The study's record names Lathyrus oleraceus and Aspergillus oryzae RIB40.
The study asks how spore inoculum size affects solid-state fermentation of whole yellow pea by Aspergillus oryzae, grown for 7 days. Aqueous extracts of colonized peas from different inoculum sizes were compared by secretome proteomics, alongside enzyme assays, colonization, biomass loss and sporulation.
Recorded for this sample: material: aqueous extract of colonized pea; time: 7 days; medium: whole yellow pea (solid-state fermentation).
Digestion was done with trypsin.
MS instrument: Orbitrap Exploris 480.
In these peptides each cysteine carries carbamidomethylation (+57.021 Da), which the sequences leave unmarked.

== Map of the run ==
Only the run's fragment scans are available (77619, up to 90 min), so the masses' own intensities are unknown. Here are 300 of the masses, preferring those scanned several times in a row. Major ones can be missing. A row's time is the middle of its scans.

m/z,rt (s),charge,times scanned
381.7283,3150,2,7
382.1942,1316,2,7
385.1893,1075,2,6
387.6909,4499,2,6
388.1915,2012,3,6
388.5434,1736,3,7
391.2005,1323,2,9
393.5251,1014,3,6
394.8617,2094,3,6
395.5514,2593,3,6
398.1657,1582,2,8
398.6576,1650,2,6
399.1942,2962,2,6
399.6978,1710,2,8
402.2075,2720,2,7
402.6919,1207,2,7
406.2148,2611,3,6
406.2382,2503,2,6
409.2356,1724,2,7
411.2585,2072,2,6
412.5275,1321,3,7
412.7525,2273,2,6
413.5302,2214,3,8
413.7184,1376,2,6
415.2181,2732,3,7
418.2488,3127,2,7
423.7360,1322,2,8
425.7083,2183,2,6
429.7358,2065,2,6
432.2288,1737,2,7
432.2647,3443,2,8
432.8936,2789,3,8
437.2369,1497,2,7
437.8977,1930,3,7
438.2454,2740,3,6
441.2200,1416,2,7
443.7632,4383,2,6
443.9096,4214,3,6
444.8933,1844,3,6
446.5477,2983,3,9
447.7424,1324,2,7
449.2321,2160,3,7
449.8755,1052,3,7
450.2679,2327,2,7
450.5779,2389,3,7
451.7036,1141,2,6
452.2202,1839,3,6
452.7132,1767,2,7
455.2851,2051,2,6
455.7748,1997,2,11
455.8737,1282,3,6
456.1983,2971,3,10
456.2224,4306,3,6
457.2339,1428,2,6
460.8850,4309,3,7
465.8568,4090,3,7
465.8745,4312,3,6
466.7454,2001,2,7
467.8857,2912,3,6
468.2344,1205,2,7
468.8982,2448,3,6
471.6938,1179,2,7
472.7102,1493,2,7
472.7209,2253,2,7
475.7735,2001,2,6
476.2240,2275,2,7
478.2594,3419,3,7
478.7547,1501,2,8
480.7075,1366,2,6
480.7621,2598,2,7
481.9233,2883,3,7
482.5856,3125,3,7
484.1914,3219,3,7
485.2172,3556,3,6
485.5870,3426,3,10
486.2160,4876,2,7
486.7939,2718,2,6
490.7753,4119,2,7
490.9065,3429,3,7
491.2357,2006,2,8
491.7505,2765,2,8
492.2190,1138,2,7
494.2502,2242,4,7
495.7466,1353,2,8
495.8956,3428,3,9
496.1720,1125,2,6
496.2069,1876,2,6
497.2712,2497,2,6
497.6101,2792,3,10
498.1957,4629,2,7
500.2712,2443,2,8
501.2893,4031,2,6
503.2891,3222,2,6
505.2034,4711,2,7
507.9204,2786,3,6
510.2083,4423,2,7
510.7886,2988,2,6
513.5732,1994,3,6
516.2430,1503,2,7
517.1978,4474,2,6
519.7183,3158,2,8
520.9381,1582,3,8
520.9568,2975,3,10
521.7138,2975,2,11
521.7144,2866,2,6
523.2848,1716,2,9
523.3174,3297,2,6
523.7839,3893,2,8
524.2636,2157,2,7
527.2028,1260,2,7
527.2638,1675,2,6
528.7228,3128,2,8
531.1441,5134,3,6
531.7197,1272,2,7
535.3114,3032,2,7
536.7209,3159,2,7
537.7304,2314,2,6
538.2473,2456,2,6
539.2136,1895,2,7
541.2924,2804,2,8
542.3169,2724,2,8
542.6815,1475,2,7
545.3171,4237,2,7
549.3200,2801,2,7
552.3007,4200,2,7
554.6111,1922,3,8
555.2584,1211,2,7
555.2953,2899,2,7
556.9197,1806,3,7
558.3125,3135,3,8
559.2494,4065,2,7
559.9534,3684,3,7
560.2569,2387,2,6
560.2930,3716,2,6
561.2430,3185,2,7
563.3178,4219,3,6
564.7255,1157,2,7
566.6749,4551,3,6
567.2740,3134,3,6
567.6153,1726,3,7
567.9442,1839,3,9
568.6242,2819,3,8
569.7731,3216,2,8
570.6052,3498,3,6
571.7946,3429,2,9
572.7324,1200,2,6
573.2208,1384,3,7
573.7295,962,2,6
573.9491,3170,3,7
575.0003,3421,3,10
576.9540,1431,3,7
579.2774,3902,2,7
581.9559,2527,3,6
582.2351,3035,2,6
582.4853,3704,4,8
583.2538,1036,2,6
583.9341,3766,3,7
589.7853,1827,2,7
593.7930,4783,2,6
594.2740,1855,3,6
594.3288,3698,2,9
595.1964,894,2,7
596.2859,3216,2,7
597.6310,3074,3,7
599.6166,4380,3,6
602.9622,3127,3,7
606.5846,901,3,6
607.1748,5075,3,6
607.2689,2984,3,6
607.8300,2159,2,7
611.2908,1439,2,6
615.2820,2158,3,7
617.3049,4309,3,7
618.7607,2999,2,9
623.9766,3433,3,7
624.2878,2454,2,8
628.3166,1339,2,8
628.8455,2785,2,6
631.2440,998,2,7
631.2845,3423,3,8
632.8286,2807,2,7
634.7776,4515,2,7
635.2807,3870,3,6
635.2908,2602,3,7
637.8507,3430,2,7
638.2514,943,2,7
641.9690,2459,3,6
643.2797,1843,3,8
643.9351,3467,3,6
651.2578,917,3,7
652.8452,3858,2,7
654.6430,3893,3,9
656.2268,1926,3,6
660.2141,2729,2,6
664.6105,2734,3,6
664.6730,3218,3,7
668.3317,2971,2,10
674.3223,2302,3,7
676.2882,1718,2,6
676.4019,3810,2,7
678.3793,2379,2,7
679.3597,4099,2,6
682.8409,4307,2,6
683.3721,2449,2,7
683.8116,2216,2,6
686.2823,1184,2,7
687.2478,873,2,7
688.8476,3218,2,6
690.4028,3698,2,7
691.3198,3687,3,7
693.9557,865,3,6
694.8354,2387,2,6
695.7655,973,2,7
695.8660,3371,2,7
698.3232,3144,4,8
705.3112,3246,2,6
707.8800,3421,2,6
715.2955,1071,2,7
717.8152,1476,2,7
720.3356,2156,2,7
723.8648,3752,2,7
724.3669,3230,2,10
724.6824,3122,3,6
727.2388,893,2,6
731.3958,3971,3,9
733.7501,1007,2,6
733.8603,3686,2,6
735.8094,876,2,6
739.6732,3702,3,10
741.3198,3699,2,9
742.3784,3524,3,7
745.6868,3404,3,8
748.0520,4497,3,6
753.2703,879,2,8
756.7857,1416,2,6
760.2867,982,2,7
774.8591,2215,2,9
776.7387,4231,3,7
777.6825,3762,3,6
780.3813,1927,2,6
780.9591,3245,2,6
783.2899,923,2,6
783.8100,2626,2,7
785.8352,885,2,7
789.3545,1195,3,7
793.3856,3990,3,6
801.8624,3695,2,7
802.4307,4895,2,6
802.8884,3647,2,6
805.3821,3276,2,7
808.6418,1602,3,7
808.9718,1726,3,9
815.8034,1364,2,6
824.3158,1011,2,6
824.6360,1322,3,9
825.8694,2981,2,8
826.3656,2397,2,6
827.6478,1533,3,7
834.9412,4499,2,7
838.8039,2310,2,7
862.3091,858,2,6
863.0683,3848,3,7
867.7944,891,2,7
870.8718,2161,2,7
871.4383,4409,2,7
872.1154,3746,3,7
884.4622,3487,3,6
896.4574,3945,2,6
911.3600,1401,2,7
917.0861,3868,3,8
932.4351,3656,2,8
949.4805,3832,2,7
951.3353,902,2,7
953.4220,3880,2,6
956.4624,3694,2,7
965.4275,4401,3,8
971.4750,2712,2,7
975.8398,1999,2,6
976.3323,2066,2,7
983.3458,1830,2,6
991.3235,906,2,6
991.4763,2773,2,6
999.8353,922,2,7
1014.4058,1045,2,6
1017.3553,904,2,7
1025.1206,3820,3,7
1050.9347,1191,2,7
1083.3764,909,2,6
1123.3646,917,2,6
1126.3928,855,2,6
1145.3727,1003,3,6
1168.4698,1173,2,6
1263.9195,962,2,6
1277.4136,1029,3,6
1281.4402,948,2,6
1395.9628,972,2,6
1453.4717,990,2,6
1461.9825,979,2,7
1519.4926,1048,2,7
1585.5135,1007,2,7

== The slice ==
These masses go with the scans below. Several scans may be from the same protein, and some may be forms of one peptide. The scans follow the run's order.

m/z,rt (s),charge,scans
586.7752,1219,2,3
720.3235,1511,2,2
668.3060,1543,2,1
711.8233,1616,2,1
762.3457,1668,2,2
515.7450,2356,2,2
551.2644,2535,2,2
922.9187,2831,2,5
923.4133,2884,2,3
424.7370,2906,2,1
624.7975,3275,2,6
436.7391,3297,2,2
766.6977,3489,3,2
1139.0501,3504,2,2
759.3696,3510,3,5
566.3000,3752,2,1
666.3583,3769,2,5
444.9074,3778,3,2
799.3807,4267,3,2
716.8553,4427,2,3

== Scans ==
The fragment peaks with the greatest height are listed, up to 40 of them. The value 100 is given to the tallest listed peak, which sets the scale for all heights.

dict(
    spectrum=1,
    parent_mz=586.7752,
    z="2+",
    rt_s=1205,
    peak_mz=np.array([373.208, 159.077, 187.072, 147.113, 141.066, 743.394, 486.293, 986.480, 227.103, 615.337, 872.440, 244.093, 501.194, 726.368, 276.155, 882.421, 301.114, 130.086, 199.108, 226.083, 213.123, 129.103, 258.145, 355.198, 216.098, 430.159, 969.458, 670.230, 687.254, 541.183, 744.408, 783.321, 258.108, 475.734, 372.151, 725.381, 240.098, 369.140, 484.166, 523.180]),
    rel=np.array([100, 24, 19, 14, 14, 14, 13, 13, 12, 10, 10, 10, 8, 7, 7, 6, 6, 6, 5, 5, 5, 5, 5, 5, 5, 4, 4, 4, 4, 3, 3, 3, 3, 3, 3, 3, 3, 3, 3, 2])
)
Explained peaks: y1 at 147.113, y2 at 276.155, y3 at 373.208, y4 at 486.293, y5 at 615.337, y6 at 743.394, y7 at 872.440, y8 at 986.480, b2 at 187.072, b3 at 301.114, b4 at 430.159, b6 at 687.254, y1-H2O at 129.103, y1-NH3 at 130.086, y2-H2O at 258.145, y3-H2O at 355.198, y6-H2O at 725.381, y6-NH3 at 726.368, y8-NH3 at 969.458, b6-NH3 at 670.230, b7-NH3 at 783.321, a2 at 159.077, int PE-CO at 199.108, int EN-CO at 216.098, int EN-H2O at 226.083, int PE at 227.103, int EQ-H2O at 240.098, int EN at 244.093, int EQ at 258.108, int NEQ at 372.151, int ENEQ at 501.194
Potential peptides:
#1 GENEQEIPEK (prob. 99%)
Protein: tripeptidyl-peptidase II (AO090011000235, Q2U0Z5)

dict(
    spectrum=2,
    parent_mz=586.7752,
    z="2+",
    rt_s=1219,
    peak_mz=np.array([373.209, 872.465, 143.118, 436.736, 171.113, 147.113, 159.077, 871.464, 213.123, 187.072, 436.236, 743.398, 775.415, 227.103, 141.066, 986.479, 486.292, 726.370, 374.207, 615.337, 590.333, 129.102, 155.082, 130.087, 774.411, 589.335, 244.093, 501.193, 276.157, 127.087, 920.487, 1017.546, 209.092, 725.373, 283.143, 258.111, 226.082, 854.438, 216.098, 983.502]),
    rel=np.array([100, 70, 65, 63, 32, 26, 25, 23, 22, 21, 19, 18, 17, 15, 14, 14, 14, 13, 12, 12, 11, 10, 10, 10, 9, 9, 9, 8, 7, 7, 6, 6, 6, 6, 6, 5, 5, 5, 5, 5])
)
Same precursor as scan 1 and at about the same time. The peaks in common include that scan's b2, y1, y2, y3, y4, y5, y6 and y8.
Explained peaks: y1 at 147.113, y2 at 276.157, y3 at 373.209, y4 at 486.292, y5 at 615.337, y6 at 743.398, y8 at 986.479, b2 at 187.072, y1-H2O at 129.102, y1-NH3 at 130.087, y6-NH3 at 726.370, a2 at 159.077, int ENEQ at 501.193
Potential peptides:
#1 GENEQEIPEK (prob. 99%)
Protein: tripeptidyl-peptidase II (AO090011000235, Q2U0Z5)

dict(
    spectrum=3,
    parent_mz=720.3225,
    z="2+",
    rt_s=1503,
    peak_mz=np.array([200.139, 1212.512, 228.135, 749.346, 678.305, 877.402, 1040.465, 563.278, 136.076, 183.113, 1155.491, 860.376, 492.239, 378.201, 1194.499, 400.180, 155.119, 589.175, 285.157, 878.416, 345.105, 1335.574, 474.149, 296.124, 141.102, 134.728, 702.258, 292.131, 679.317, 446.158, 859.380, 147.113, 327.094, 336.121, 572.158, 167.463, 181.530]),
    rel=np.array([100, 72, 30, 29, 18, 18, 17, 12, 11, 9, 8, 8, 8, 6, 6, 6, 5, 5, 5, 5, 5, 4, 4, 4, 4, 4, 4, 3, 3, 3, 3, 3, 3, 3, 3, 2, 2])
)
Explained peaks: y1 at 147.113, y4 at 378.201, y5 at 492.239, y6 at 563.278, y7 at 678.305, y8 at 749.346, y9 at 877.402, y10 at 1040.465, y11 at 1155.491, y12 at 1212.512, b2 at 228.135, b3 at 285.157, b4 at 400.180, y9-NH3 at 860.376, y12-H2O at 1194.499, a2 at 200.139, int YQ at 292.131, int GDY at 336.121, imm Y at 136.076
Potential peptides:
#1 NIGDYQADANSGSK (prob. 99%)
Protein: tripeptidyl-peptidase II (AO090011000235, Q2U0Z5)

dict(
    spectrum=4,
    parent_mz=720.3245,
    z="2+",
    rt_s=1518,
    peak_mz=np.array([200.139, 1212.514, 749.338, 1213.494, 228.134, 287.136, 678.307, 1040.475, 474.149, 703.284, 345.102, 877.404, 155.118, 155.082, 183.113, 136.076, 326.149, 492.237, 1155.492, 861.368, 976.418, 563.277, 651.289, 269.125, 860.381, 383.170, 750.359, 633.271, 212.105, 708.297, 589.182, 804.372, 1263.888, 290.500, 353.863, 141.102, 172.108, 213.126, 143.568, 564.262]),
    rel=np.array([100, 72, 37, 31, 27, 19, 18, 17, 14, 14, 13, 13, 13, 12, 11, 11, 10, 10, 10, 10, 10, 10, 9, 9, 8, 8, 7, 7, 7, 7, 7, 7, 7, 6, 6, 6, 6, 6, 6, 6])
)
The same precursor as scan 3 and at about the same time. Shared peaks include scan 3's y5, y6, y7, y8, y9, y10, y11 and y12.
Explained peaks: y5 at 492.237, y6 at 563.277, y7 at 678.307, y8 at 749.338, y9 at 877.404, y10 at 1040.475, y11 at 1155.492, y12 at 1212.514, b2 at 228.134, y9-NH3 at 860.381, a2 at 200.139, imm Y at 136.076
Potential peptides:
#1 NIGDYQADANSGSK (prob. 99%)
Protein: tripeptidyl-peptidase II (AO090011000235, Q2U0Z5)

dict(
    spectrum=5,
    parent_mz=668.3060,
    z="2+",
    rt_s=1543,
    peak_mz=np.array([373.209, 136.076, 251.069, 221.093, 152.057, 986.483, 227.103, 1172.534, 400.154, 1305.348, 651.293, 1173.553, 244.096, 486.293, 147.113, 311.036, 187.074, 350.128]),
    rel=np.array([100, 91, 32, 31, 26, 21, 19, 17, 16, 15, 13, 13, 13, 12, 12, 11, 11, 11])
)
Against scan 1, the neutral mass is about 163.06 Da heavier. Recurring here: that scan's y1, y3, y4 and y8. Shifted by that mass: scan 1's b2 to 350.128 (b3 here).
Explained peaks: y1 at 147.113, y3 at 373.209, y4 at 486.293, y8 at 986.483, y10 at 1172.534, b2 at 221.093, b3 at 350.128, int PE at 227.103, int EN at 244.096, imm Y at 136.076
Potential peptides:
#1 YGENEQEIPEK (prob. 99%)
Protein: tripeptidyl-peptidase II (AO090011000235, Q2U0Z5)

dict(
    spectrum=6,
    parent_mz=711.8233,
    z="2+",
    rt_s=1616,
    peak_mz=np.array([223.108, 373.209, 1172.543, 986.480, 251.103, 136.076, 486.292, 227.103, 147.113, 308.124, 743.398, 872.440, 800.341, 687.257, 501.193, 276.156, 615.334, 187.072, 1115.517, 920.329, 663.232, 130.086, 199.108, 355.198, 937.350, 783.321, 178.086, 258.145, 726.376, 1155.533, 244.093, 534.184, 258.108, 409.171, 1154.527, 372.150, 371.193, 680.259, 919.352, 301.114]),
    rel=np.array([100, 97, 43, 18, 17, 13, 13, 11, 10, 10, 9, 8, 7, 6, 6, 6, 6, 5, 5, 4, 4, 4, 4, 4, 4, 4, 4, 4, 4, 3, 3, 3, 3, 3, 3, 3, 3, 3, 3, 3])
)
Relative to scan 5, this peptide measures about 87.03 Da heavier. The peaks in common include that scan's y1, y3, y4, y8 and y10. Moved by the same mass: scan 5's b2 to 308.124 (b3 here).
Explained peaks: y1 at 147.113, y2 at 276.156, y3 at 373.209, y4 at 486.292, y5 at 615.334, y6 at 743.398, y7 at 872.440, y8 at 986.480, y9 at 1115.517, y10 at 1172.543, b2 at 251.103, b3 at 308.124, b6 at 680.259, b8 at 937.350, y1-NH3 at 130.086, y2-H2O at 258.145, y3-H2O at 355.198, y10-H2O at 1154.527, b5-NH3 at 534.184, b6-NH3 at 663.232, b8-H2O at 919.352, b8-NH3 at 920.329, a2 at 223.108, int GE at 187.072, int PE-CO at 199.108, int PE at 227.103, int EN at 244.093, int EQ at 258.108, int GEN at 301.114, int QEI at 371.193, int NEQ at 372.150, int ENEQ at 501.193, imm Y at 136.076, y10-H2O isotope at 1155.533
Potential peptides:
#1 SYGENEQEIPEK (prob. 99%)
Protein: tripeptidyl-peptidase II (AO090011000235, Q2U0Z5)

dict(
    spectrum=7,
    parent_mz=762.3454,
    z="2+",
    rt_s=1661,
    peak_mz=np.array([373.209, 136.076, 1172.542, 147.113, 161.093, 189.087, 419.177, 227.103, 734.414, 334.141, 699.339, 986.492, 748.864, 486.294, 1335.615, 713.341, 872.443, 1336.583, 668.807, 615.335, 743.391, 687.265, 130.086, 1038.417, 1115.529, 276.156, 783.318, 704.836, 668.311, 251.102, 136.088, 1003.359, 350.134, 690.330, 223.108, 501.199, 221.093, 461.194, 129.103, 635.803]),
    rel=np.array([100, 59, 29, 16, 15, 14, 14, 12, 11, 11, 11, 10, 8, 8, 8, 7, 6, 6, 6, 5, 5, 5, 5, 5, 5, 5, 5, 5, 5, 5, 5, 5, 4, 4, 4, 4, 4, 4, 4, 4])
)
Compared with scan 6, the neutral mass is about 101.04 Da heavier. The peaks in common include that scan's y3, y4, y5, y6, y7, y8, y9 and y10. Moved by the same mass: scan 6's b8 to 1038.417 (b9 here).
Explained peaks: y1 at 147.113, y2 at 276.156, y3 at 373.209, y4 at 486.294, y5 at 615.335, y6 at 743.391, y7 at 872.443, y8 at 986.492, y9 at 1115.529, y10 at 1172.542, y11 at 1335.615, y11(2+) at 668.311, b2 at 189.087, b9 at 1038.417, y1-H2O at 129.103, y1-NH3 at 130.086, b3-H2O at 334.141, a2 at 161.093, int YG at 221.093, int SY-CO at 223.108, int PE at 227.103, int SY at 251.102, int YGE at 350.134, int ENEQ at 501.199, imm Y at 136.076, y11(2+) isotope at 668.807
Potential peptides:
#1 TSYGENEQEIPEK (prob. 99%)
Protein: tripeptidyl-peptidase II (AO090011000235, Q2U0Z5)

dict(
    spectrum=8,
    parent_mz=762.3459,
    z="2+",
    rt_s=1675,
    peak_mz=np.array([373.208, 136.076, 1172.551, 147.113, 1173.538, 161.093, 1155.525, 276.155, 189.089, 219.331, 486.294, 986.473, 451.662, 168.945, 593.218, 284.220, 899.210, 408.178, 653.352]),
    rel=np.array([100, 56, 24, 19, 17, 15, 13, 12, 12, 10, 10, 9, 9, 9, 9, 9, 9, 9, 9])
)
Same precursor as scan 7 and at about the same time. The peaks in common include that scan's b2, y1, y2, y3, y4, y8 and y10.
Explained peaks: y1 at 147.113, y2 at 276.155, y3 at 373.208, y4 at 486.294, y8 at 986.473, y10 at 1172.551, b2 at 189.089, y10-NH3 at 1155.525, a2 at 161.093, imm Y at 136.076
Potential peptides:
#1 TSYGENEQEIPEK (prob. 99%)
Protein: tripeptidyl-peptidase II (AO090011000235, Q2U0Z5)

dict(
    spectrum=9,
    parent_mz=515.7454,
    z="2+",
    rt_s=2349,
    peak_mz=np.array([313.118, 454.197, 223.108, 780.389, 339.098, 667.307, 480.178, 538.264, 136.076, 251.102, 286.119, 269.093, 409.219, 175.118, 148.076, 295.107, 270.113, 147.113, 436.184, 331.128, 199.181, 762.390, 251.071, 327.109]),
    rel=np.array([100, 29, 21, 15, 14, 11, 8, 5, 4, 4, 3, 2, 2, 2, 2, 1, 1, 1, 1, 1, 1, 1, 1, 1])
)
Explained peaks: y1 at 175.118, y3 at 409.219, y4 at 538.264, y5 at 667.307, y6 at 780.389, b2 at 251.102, y6-H2O at 762.390, a2 at 223.108, imm Y at 136.076
Potential peptides:
#1 SYLEEYAR (prob. 99%)
Protein: tripeptidyl-peptidase II (AO090011000235, Q2U0Z5)

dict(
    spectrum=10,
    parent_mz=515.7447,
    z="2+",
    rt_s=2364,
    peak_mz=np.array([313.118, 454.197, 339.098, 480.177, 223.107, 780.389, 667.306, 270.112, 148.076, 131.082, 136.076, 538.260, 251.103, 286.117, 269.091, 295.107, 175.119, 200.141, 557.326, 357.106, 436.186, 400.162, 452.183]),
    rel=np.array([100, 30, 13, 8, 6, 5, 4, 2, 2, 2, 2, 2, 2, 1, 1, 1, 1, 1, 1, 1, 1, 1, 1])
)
The same precursor as scan 9 and at about the same time. Shared peaks include scan 9's b2, y1, y4, y5 and y6.
Explained peaks: y1 at 175.119, y4 at 538.260, y5 at 667.306, y6 at 780.389, b2 at 251.103, a2 at 223.107, imm Y at 136.076
Potential peptides:
#1 SYLEEYAR (prob. 85%)
#2 another sequence or form (prob. 15%)
Protein: tripeptidyl-peptidase II (AO090011000235, Q2U0Z5)

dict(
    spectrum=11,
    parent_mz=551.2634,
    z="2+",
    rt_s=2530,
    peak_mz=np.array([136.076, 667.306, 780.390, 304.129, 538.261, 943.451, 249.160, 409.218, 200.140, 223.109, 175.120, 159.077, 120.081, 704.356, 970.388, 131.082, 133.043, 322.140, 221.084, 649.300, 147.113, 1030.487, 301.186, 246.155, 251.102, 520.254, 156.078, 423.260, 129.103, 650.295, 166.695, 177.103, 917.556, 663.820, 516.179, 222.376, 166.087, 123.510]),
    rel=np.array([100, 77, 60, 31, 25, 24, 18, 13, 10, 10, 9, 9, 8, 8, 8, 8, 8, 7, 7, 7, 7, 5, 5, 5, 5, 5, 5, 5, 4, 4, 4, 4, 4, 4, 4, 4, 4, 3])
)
Relative to scan 9, the neutral mass is about 71.04 Da heavier. Recurring here: scan 9's y1, y3, y4, y5 and y6. Shifted by that mass: scan 9's b2 to 322.140 (b3 here).
Explained peaks: y1 at 175.120, y2 at 246.155, y3 at 409.218, y4 at 538.261, y5 at 667.306, y6 at 780.390, y7 at 943.451, y8 at 1030.487, b2 at 159.077, b3 at 322.140, y4-H2O at 520.254, y5-H2O at 649.300, b3-H2O at 304.129, a2 at 131.082, int SY-CO at 223.109, int SY at 251.102, imm Y at 136.076
Potential peptides:
#1 ASYLEEYAR (prob. 99%)
Protein: tripeptidyl-peptidase II (AO090011000235, Q2U0Z5)

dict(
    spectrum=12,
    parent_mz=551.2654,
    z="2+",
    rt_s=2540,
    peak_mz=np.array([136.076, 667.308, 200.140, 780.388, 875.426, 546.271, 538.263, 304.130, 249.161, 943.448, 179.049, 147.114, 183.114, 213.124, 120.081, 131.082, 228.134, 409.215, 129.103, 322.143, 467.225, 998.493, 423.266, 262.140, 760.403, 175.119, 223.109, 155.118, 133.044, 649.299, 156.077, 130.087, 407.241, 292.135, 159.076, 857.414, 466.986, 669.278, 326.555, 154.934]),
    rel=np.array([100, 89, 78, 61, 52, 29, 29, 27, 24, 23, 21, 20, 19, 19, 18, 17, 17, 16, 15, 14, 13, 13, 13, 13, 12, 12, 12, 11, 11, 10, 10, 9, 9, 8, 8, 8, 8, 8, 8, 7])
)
Same precursor as scan 11 and at about the same time. Recurring here: that scan's b2, b3, y1, y3, y4, y5, y6 and y7.
Explained peaks: y1 at 175.119, y3 at 409.215, y4 at 538.263, y5 at 667.308, y6 at 780.388, y7 at 943.448, b2 at 159.076, b3 at 322.143, y5-H2O at 649.299, b3-H2O at 304.130, a2 at 131.082, imm Y at 136.076
Potential peptides:
#1 ASYLEEYAR (prob. 99%)
Protein: tripeptidyl-peptidase II (AO090011000235, Q2U0Z5)

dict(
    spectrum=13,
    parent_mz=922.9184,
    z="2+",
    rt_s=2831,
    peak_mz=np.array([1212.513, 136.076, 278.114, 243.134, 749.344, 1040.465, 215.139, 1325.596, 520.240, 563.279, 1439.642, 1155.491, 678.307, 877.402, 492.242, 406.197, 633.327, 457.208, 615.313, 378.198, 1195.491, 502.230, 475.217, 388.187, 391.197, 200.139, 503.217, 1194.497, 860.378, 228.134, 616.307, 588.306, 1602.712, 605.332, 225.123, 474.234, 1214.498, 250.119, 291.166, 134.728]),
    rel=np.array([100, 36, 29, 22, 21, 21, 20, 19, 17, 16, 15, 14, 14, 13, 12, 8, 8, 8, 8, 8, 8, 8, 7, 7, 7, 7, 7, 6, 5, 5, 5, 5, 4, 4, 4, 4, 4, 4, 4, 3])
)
Compared with scan 4, this peptide measures about 405.19 Da heavier. The peaks in common include scan 4's y5, y6, y7, y8, y9, y10, y11 and y12. Moved by the same mass: scan 4's b2 to 633.327 (b5 here).
Explained peaks: y3 at 291.166, y4 at 378.198, y5 at 492.242, y6 at 563.279, y7 at 678.307, y8 at 749.344, y9 at 877.402, y10 at 1040.465, y11 at 1155.491, y12 at 1212.513, y13 at 1325.596, y14 at 1439.642, y15 at 1602.712, b2 at 243.134, b3 at 406.197, b4 at 520.240, b5 at 633.327, y5-H2O at 474.234, y5-NH3 at 475.217, y9-NH3 at 860.378, y12-H2O at 1194.497, y12-NH3 at 1195.491, b2-H2O at 225.123, b3-H2O at 388.187, b4-H2O at 502.230, b4-NH3 at 503.217, b5-H2O at 615.313, a2 at 215.139, a5 at 605.332, int NI-CO at 200.139, int NI at 228.134, int YN-CO at 250.119, int YN at 278.114, int LYN at 391.197, imm Y at 136.076
Potential peptides:
#1 ELYNIGDYQADANSGSK (prob. 99%)
Protein: tripeptidyl-peptidase II (AO090011000235, Q2U0Z5)

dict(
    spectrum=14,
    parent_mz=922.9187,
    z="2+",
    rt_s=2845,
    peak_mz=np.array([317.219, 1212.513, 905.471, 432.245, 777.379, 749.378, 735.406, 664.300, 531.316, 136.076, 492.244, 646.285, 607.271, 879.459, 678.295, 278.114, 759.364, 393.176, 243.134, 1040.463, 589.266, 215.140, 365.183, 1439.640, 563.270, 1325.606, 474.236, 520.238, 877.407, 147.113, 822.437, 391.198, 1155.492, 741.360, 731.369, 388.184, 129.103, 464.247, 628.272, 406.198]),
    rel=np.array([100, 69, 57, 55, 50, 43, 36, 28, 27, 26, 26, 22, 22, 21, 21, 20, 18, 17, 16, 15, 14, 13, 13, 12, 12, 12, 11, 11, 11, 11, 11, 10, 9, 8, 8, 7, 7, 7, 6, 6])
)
The same precursor as scan 13 and at about the same time. The peaks in common include scan 13's b4, y5, y9, y10, y11, y12, y13 and y14.
Explained peaks: y1 at 147.113, y5 at 492.244, y9 at 877.407, y10 at 1040.463, y11 at 1155.492, y12 at 1212.513, y13 at 1325.606, y14 at 1439.640, b2 at 243.134, b3 at 406.198, b4 at 520.238, y1-H2O at 129.103, y5-H2O at 474.236, b3-H2O at 388.184, a2 at 215.140, int LYN at 391.198, imm Y at 136.076
Potential peptides:
#1 ELYNIGDYQADANSGSK (prob. 99%)
Protein: tripeptidyl-peptidase II (AO090011000235, Q2U0Z5)

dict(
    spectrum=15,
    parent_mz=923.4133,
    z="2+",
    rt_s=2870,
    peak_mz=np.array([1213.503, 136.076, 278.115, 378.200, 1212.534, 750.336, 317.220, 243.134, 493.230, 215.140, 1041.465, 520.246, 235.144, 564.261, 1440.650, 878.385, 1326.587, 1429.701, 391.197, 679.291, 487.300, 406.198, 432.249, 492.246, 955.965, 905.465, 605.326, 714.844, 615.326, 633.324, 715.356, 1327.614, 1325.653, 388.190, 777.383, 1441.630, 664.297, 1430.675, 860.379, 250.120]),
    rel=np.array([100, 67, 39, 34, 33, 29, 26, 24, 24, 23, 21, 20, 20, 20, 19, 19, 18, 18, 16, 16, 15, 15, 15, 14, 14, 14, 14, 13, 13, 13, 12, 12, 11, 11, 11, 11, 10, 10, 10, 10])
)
Against scan 14, the neutral mass is about 0.99 Da heavier. Shared peaks include scan 14's b2, b3 and b4. Shifted by that mass: scan 14's y5 to 493.230, y9 to 878.385, y10 to 1041.465, y12 to 1213.503, y13 to 1326.587.
Explained peaks: y4 at 378.200, y5 at 493.230, y6 at 564.261, y7 at 679.291, y8 at 750.336, y9 at 878.385, y10 at 1041.465, y12 at 1213.503, y13 at 1326.587, y14 at 1440.650, b2 at 243.134, b3 at 406.198, b4 at 520.246, b5 at 633.324, y9-H2O at 860.379, b3-H2O at 388.190, b5-H2O at 615.326, a2 at 215.140, a4 at 492.246, int YN-CO at 250.120, int YN at 278.115, int LYN at 391.197, imm Y at 136.076
Potential peptides:
#1 ELYNIGDYQADAN(deam)SGSK (prob. 98%)
Protein: tripeptidyl-peptidase II (AO090011000235, Q2U0Z5)

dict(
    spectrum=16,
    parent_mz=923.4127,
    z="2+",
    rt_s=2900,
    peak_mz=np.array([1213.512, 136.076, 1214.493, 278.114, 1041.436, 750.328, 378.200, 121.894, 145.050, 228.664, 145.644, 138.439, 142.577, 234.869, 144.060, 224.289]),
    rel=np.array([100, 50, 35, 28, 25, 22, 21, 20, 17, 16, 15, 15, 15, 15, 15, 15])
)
The same precursor as scan 15 and at about the same time. Shared peaks include that scan's y4, y8 and y12.
Explained peaks: y4 at 378.200, y8 at 750.328, y10 at 1041.436, y12 at 1213.512, int YN at 278.114, imm Y at 136.076
Potential peptides:
#1 ELYNIGDYQADAN(deam)SGSK (prob. 85%)
#2 another sequence or form (prob. 15%)
Protein: tripeptidyl-peptidase II (AO090011000235, Q2U0Z5)

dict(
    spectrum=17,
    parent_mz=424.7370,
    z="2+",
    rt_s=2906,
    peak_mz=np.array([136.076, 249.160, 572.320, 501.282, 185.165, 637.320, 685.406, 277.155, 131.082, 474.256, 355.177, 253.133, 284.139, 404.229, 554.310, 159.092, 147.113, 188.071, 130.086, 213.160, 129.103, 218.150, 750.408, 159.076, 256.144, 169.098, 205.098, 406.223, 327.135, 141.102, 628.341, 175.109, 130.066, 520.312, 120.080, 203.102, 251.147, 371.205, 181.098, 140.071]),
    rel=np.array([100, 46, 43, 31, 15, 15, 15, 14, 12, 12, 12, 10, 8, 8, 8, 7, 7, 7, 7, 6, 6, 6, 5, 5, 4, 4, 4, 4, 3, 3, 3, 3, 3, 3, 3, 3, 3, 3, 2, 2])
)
Explained peaks: y1 at 147.113, y2 at 218.150, y3 at 404.229, y4 at 501.282, y4(2+) at 251.147, y5 at 572.320, y6 at 685.406, b2 at 277.155, y1-H2O at 129.103, y1-NH3 at 130.086, a2 at 249.160, int AP-CO at 141.102, int AP at 169.098, int PW-CO at 256.144, int PW at 284.139, int APW at 355.177, imm Y at 136.076, imm W at 159.092
Potential peptides:
#1 YLAPWAK (prob. 99%)
Protein: tripeptidyl-peptidase II (AO090011000235, Q2U0Z5)

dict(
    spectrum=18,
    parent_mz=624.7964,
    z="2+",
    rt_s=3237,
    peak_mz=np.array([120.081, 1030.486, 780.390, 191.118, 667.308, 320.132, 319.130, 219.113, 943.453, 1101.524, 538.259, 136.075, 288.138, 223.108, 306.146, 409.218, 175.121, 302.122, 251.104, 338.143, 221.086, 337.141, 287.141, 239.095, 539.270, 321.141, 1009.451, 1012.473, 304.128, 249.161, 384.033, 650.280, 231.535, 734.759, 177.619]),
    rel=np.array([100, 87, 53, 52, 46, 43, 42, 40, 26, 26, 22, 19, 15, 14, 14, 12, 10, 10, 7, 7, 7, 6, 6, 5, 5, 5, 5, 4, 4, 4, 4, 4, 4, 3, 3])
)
Compared with scan 12, this peptide measures about 147.06 Da heavier. Recurring here: scan 12's y1, y3, y4, y5, y6 and y7. Shifted by that mass: that scan's b2 to 306.146 (b3 here).
Explained peaks: y1 at 175.121, y3 at 409.218, y4 at 538.259, y5 at 667.308, y6 at 780.390, y7 at 943.453, y8 at 1030.486, y9 at 1101.524, b2 at 219.113, b3 at 306.146, y5-NH3 at 650.280, y8-H2O at 1012.473, b3-H2O at 288.138, a2 at 191.118, int SY-CO at 223.108, int SY at 251.104, imm F at 120.081, imm Y at 136.075
Potential peptides:
#1 FASYLEEYAR (prob. 99%)
Protein: tripeptidyl-peptidase II (AO090011000235, Q2U0Z5)

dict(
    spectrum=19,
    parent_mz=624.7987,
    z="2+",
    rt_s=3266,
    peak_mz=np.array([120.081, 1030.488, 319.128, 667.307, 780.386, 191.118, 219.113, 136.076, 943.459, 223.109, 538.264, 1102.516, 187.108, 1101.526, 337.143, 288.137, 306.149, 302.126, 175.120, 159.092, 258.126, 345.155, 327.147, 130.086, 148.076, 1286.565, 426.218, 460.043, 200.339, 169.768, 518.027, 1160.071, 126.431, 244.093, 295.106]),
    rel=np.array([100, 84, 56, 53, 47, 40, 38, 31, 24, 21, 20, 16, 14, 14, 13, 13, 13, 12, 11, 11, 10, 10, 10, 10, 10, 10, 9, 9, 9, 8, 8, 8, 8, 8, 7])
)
Same precursor as scan 18 and at about the same time. Shared peaks include that scan's b3, y1, y4, y5, y6, y7, y8 and y9.
Explained peaks: y1 at 175.120, y4 at 538.264, y5 at 667.307, y6 at 780.386, y7 at 943.459, y8 at 1030.488, y9 at 1101.526, b2 at 219.113, b3 at 306.149, b3-H2O at 288.137, a2 at 191.118, imm F at 120.081, imm Y at 136.076
Potential peptides:
#1 FASYLEEYAR (prob. 99%)
Protein: tripeptidyl-peptidase II (AO090011000235, Q2U0Z5)

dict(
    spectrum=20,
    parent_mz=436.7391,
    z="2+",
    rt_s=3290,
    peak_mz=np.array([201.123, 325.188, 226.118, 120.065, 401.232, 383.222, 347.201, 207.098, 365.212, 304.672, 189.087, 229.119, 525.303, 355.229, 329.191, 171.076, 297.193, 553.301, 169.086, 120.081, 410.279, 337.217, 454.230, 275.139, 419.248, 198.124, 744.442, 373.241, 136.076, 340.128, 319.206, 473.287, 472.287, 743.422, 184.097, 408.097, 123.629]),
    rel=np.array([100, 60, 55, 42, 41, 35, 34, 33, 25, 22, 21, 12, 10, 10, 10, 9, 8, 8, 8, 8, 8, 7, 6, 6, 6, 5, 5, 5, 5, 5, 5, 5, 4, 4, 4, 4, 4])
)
Explained peaks: y1 at 120.065, y2 at 207.098, y4 at 419.248, b2 at 229.119, b4 at 454.230, b5 at 553.301, y2-H2O at 189.087, a2 at 201.123, a5 at 525.303, int PQ-CO at 198.124, int PQ at 226.118, int PQV at 325.188
Potential peptides:
#1 DLPQVIST (prob. 98%)
Protein: tripeptidyl-peptidase II (AO090011000235, Q2U0Z5)

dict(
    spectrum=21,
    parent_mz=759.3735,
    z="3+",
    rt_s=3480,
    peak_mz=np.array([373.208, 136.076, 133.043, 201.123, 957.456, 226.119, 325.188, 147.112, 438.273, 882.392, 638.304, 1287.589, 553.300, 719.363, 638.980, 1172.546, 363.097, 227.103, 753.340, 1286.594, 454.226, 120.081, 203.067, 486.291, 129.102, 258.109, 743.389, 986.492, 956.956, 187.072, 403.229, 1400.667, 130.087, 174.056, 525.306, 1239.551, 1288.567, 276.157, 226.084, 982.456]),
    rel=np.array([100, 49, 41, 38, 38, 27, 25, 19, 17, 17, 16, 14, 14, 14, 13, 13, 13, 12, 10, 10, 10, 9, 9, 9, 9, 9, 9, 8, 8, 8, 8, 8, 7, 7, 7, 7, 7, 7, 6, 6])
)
Relative to scan 8, the neutral mass is about 752.42 Da heavier. Recurring here: that scan's y1, y2, y3, y4, y8 and y10.
Explained peaks: y1 at 147.112, y2 at 276.157, y3 at 373.208, y4 at 486.291, y6 at 743.389, y8 at 986.492, y10 at 1172.546, b4 at 454.226, b5 at 553.300, y1-H2O at 129.102, y1-NH3 at 130.087, y13-H2O(2+) at 753.340, a2 at 201.123, a5 at 525.306, int GE at 187.072, int PQ at 226.119, int PE at 227.103, int EQ at 258.109, int PQV at 325.188, int LPQV at 438.273, imm Y at 136.076
Potential peptides:
#1 DLPQVISTSYGENEQEIPEK (prob. 90%)
Protein: tripeptidyl-peptidase II (AO090011000235, Q2U0Z5)

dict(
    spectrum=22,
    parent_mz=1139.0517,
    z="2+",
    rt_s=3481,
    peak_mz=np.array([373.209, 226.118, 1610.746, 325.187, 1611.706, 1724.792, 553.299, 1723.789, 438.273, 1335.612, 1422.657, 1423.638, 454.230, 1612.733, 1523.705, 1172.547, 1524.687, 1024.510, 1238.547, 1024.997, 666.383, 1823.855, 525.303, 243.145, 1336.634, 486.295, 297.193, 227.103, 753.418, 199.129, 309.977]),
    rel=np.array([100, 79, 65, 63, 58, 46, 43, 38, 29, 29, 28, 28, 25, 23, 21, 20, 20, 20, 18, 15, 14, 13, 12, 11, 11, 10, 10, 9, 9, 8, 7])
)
Explained peaks: y3 at 373.209, y4 at 486.295, y10 at 1172.547, y11 at 1335.612, y12 at 1422.657, y13 at 1523.705, y14 at 1610.746, y15 at 1723.789, y18(2+) at 1024.510, b4 at 454.230, b5 at 553.299, b6 at 666.383, b7 at 753.418, a5 at 525.303, int PQ at 226.118, int PE at 227.103, int PQV at 325.187, int LPQV at 438.273, y15 isotope at 1724.792
Potential peptides:
#1 DLPQVISTSYGENEQEIPEK isolated at M+1 (prob. 99%)
Protein: tripeptidyl-peptidase II (AO090011000235, Q2U0Z5)

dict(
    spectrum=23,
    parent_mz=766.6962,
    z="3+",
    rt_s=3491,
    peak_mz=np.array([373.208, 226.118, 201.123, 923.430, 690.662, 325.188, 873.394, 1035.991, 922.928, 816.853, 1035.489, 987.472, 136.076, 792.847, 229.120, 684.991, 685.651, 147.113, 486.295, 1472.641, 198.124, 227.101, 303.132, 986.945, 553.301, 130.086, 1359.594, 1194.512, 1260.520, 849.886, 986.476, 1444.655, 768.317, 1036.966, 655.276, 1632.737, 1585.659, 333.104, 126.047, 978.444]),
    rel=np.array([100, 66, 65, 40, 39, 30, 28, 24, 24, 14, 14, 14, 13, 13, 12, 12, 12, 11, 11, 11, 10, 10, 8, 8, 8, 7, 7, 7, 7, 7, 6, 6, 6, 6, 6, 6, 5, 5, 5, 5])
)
Against scan 21, this peptide measures about 21.97 Da heavier. The peaks in common include scan 21's b5, y1, y3, y4 and y8. Shifted by that mass: that scan's y10 to 1194.512.
Explained peaks: y1 at 147.113, y3 at 373.208, y4 at 486.295, y8 at 986.476, y10 at 1194.512, y14(2+) at 816.853, y15(2+) at 873.394, y16(2+) at 922.928, y17(2+) at 986.945, y18(2+) at 1035.489, y18(3+) at 690.662, b2 at 229.120, b5 at 553.301, y1-NH3 at 130.086, y17-NH3(2+) at 978.444, a2 at 201.123, int PQ-CO at 198.124, int PQ at 226.118, int PE at 227.101, int PQV at 325.188, imm Y at 136.076, y16(2+) isotope at 923.430, y18(2+) isotope at 1035.991
Potential peptides:
#1 DLPQVISTSYGENEQEIPEK + a sodium ion in place of a proton (+21.982 Da) (site open) (prob. 90%)
Protein: tripeptidyl-peptidase II (AO090011000235, Q2U0Z5)

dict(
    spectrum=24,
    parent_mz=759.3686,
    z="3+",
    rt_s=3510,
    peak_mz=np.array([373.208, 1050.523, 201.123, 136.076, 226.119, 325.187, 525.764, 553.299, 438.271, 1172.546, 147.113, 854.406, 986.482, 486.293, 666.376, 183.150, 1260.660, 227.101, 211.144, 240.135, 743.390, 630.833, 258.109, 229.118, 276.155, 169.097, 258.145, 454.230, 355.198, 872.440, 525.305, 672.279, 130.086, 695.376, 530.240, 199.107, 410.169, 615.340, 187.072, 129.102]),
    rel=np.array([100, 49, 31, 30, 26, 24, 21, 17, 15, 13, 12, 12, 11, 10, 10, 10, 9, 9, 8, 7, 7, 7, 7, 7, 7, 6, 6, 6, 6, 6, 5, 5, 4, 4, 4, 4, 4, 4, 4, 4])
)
The same precursor as scan 21 and at about the same time. The peaks in common include scan 21's b5, y1, y2, y3, y4, y6, y8 and y10.
Explained peaks: y1 at 147.113, y2 at 276.155, y3 at 373.208, y4 at 486.293, y5 at 615.340, y6 at 743.390, y7 at 872.440, y8 at 986.482, y10 at 1172.546, b2 at 229.118, b4 at 454.230, b5 at 553.299, b6 at 666.376, y1-H2O at 129.102, y1-NH3 at 130.086, y2-H2O at 258.145, y3-H2O at 355.198, a2 at 201.123, a5 at 525.305, int LP-CO at 183.150, int GE at 187.072, int PE-CO at 199.107, int LP at 211.144, int PQ at 226.119, int PE at 227.101, int EQ at 258.109, int PQV at 325.187, int LPQV at 438.271, imm Y at 136.076
Potential peptides:
#1 DLPQVISTSYGENEQEIPEK (prob. 99%)
Protein: tripeptidyl-peptidase II (AO090011000235, Q2U0Z5)

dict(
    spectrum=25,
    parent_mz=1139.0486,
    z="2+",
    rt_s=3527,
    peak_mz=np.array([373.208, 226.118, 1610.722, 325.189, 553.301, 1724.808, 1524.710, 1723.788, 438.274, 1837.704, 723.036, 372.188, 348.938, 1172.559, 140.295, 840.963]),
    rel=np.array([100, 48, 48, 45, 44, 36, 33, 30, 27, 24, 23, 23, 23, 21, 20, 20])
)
Explained peaks: y3 at 373.208, y10 at 1172.559, y14 at 1610.722, y15 at 1723.788, b5 at 553.301, int PQ at 226.118, int PQV at 325.189, int LPQV at 438.274
Potential peptides:
#1 DLPQVISTSYGENEQEIPEK isolated at M+1 (prob. 60%)
#2 another sequence or form (prob. 40%)
Protein: tripeptidyl-peptidase II (AO090011000235, Q2U0Z5), if the peptide is right

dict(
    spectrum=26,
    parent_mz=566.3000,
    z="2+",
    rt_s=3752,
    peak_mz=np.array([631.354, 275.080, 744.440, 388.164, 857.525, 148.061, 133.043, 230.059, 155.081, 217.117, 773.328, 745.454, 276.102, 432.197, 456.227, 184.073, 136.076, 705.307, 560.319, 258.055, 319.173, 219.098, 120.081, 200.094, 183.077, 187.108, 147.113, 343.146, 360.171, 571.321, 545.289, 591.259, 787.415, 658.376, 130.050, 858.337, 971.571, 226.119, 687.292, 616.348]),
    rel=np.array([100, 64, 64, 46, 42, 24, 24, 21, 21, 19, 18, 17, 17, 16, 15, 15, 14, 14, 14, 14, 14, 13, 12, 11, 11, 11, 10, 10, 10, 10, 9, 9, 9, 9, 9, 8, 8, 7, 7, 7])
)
Explained peaks: y3 at 319.173, y5 at 560.319, y6 at 631.354, y7 at 744.440, y8 at 857.525, y9 at 971.571, b2 at 275.080, b3 at 388.164, b2-NH3 at 258.055, a1 at 133.043, a3 at 360.171
Potential peptides:
#1 CNLIAQLGSR (prob. 99%)
Protein: tripeptidyl-peptidase II (AO090011000235, Q2U0Z5)

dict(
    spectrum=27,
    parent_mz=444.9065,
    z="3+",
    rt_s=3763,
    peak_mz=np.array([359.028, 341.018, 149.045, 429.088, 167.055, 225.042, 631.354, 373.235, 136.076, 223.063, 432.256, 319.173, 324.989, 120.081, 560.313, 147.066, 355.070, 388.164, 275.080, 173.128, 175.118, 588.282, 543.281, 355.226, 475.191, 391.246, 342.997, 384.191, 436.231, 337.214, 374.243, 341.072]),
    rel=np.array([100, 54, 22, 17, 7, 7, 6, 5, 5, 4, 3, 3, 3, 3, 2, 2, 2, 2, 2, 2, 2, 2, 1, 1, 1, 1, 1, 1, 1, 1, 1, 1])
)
Explained peaks: y1 at 175.118, y3 at 319.173, y4 at 432.256, y5 at 560.313, y6 at 631.354, b4 at 475.191, b5 at 588.282, y5-NH3 at 543.281, a2 at 173.128
Potential peptides:
#1 TVCNLIAQLGSR isolated at M+1 (prob. 90%)
Protein: tripeptidyl-peptidase II (AO090011000235, Q2U0Z5)

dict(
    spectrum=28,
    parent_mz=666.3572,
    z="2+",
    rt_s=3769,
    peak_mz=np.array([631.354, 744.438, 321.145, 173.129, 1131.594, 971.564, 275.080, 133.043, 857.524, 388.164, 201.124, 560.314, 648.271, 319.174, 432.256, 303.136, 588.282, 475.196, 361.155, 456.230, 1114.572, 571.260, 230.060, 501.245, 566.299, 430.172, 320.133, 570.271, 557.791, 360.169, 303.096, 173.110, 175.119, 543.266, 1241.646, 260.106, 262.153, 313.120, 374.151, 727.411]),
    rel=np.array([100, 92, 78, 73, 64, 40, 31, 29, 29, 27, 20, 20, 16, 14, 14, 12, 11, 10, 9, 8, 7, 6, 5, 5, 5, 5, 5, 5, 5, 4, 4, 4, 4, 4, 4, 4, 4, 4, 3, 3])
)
Against scan 26, this peptide measures about 200.11 Da heavier. Shared peaks include that scan's y3, y5, y6, y7, y8 and y9. Moved by the same mass: that scan's b2 to 475.196 (b4 here), b3 to 588.282 (b5 here).
Explained peaks: y1 at 175.119, y2 at 262.153, y3 at 319.174, y4 at 432.256, y5 at 560.314, y6 at 631.354, y7 at 744.438, y8 at 857.524, y9 at 971.564, y10 at 1131.594, y10(2+) at 566.299, b2 at 201.124, b3 at 361.155, b4 at 475.196, b5 at 588.282, y7-NH3 at 727.411, y10-NH3 at 1114.572, y10-NH3(2+) at 557.791, b5-H2O at 570.271, b5-NH3 at 571.260, a2 at 173.129, int VC at 260.106, int CN at 275.080, int VCN at 374.151, int CNL at 388.164, imm C(cam) at 133.043
Potential peptides:
#1 TVCNLIAQLGSR (prob. 99%)
Protein: tripeptidyl-peptidase II (AO090011000235, Q2U0Z5)

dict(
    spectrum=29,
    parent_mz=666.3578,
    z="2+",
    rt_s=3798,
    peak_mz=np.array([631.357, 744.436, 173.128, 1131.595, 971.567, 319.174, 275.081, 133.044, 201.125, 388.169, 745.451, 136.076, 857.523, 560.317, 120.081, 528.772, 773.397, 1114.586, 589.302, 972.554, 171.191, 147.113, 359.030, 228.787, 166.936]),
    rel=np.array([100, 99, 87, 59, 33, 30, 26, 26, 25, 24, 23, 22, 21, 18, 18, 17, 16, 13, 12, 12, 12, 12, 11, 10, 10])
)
Same precursor as scan 28 and at about the same time. Shared peaks include that scan's b2, y3, y5, y6, y7, y8, y9 and y10.
Explained peaks: y3 at 319.174, y5 at 560.317, y6 at 631.357, y7 at 744.436, y8 at 857.523, y9 at 971.567, y10 at 1131.595, b2 at 201.125, a2 at 173.128, int CN at 275.081, int CNL at 388.169, imm C(cam) at 133.044
Potential peptides:
#1 TVCNLIAQLGSR (prob. 99%)
Protein: tripeptidyl-peptidase II (AO090011000235, Q2U0Z5)

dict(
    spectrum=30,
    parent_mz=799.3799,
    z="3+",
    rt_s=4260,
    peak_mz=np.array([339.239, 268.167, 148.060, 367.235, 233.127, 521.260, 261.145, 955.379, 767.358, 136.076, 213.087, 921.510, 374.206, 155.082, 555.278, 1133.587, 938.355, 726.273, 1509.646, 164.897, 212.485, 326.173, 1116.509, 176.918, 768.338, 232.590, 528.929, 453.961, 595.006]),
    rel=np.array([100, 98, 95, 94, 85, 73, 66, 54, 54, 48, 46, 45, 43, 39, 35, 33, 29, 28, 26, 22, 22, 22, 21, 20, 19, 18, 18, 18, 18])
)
Explained peaks: y1 at 148.060, y2 at 261.145, y4 at 521.260, b2 at 155.082, b3 at 268.167, b4 at 367.235, b9 at 921.510, b11 at 1133.587, a4 at 339.239, int PD at 213.087, int PDL at 326.173, int PYL at 374.206, int PDLTQ at 555.278, imm Y at 136.076
Potential peptides:
#1 GPLVPDLTQPDPNSNSNEPYLE (prob. 90%)
Protein: tripeptidyl-peptidase II (AO090011000235, Q2U0Z5)

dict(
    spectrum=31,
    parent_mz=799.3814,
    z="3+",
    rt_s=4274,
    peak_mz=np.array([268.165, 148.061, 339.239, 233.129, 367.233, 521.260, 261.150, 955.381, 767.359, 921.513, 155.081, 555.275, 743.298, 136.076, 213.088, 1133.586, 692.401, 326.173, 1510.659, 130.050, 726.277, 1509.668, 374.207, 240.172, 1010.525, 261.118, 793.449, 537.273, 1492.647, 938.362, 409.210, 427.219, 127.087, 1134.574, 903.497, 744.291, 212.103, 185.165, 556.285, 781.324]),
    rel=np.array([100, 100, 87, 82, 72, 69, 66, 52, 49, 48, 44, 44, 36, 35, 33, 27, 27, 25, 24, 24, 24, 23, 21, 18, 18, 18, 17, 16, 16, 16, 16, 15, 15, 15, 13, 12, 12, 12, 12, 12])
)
The same precursor as scan 30 and at about the same time. Shared peaks include scan 30's b2, b3, b4, b9, b11, y1 and y4.
Explained peaks: y1 at 148.061, y4 at 521.260, b2 at 155.081, b3 at 268.165, b4 at 367.233, b7 at 692.401, b8 at 793.449, b9 at 921.513, b11 at 1133.586, y1-H2O at 130.050, b9-H2O at 903.497, a2 at 127.087, a3 at 240.172, a4 at 339.239, int PN at 212.103, int PD at 213.088, int PDL at 326.173, int PYL at 374.207, int PDLT at 427.219, int PDLTQ at 555.275, imm Y at 136.076
Potential peptides:
#1 GPLVPDLTQPDPNSNSNEPYLE (prob. 90%)
Protein: tripeptidyl-peptidase II (AO090011000235, Q2U0Z5)

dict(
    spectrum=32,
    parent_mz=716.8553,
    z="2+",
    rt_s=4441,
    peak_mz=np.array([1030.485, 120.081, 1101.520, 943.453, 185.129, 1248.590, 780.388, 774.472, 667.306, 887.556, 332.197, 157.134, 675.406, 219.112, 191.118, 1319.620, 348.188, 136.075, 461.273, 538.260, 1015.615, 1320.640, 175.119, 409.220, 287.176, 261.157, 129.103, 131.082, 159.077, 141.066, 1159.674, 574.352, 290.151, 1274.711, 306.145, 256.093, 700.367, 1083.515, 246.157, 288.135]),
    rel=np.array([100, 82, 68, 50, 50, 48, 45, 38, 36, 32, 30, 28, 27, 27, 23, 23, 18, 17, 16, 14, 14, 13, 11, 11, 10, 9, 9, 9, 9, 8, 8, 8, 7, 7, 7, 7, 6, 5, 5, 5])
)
Relative to scan 19, this peptide measures about 184.11 Da heavier. Shared peaks include scan 19's y1, y4, y5, y6, y7, y8 and y9.
Explained peaks: y1 at 175.119, y2 at 246.157, y3 at 409.220, y4 at 538.260, y5 at 667.306, y6 at 780.388, y7 at 943.453, y8 at 1030.485, y9 at 1101.520, y10 at 1248.590, y11 at 1319.620, b2 at 185.129, b3 at 332.197, y9-H2O at 1083.515, a2 at 157.134, int AF-CO at 191.118, int AF at 219.112, int FAS-H2O at 288.135, int AFA at 290.151, int FAS at 306.145, imm F at 120.081, imm Y at 136.075
Potential peptides:
#1 IAFASYLEEYAR (prob. 99%)
Protein: tripeptidyl-peptidase II (AO090011000235, Q2U0Z5)
Another precursor seems to contribute: GTDGSQIVTILSNK (2+, m/z 716.89): b2 at 159.077, y2 at 261.157, y3 at 348.188, y4 at 461.273, y5 at 574.352, y6 at 675.406, y7 at 774.472, y8 at 887.556, y9 at 1015.615, y11 at 1159.674

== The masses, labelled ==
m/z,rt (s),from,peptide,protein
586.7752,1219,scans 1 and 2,GENEQEIPEK,tripeptidyl-peptidase II (Q2U0Z5)
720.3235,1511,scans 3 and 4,NIGDYQADANSGSK,tripeptidyl-peptidase II (Q2U0Z5)
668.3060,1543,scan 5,YGENEQEIPEK,tripeptidyl-peptidase II (Q2U0Z5)
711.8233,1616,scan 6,SYGENEQEIPEK,tripeptidyl-peptidase II (Q2U0Z5)
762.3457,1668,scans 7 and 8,TSYGENEQEIPEK,tripeptidyl-peptidase II (Q2U0Z5)
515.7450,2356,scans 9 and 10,SYLEEYAR,tripeptidyl-peptidase II (Q2U0Z5)
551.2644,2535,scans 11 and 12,ASYLEEYAR,tripeptidyl-peptidase II (Q2U0Z5)
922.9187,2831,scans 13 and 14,ELYNIGDYQADANSGSK,tripeptidyl-peptidase II (Q2U0Z5)
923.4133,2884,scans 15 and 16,ELYNIGDYQADAN(deam)SGSK,tripeptidyl-peptidase II (Q2U0Z5)
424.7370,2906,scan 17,YLAPWAK,tripeptidyl-peptidase II (Q2U0Z5)
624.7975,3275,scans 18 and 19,FASYLEEYAR,tripeptidyl-peptidase II (Q2U0Z5)
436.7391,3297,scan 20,DLPQVIST,tripeptidyl-peptidase II (Q2U0Z5)
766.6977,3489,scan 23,"DLPQVISTSYGENEQEIPEK plus a sodium ion in place of a proton (+21.982 Da), site not determined",tripeptidyl-peptidase II (Q2U0Z5)
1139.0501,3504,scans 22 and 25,DLPQVISTSYGENEQEIPEK isolated at M+1,tripeptidyl-peptidase II (Q2U0Z5)
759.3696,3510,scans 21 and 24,DLPQVISTSYGENEQEIPEK,tripeptidyl-peptidase II (Q2U0Z5)
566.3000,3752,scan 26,CNLIAQLGSR,tripeptidyl-peptidase II (Q2U0Z5)
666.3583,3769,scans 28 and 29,TVCNLIAQLGSR,tripeptidyl-peptidase II (Q2U0Z5)
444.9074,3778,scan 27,TVCNLIAQLGSR isolated at M+1,tripeptidyl-peptidase II (Q2U0Z5)
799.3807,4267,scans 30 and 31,GPLVPDLTQPDPNSNSNEPYLE,tripeptidyl-peptidase II (Q2U0Z5)
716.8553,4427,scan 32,IAFASYLEEYAR,tripeptidyl-peptidase II (Q2U0Z5)

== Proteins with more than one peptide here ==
- Scans 1, 2, 3, 4, 5, 6, 7, 8, 9, 10, 11, 12, 13, 14, 15, 16, 17, 18, 19, 20, 21, 22, 23, 24, 26, 27, 28, 29, 30, 31 and 32: 16 peptides of tripeptidyl-peptidase II (AO090011000235, Q2U0Z5). These scans cover residues 218-246, 256-262, 312-333, 345-364 and 368-379 of its 600 residues. Scan 25 may belong here too.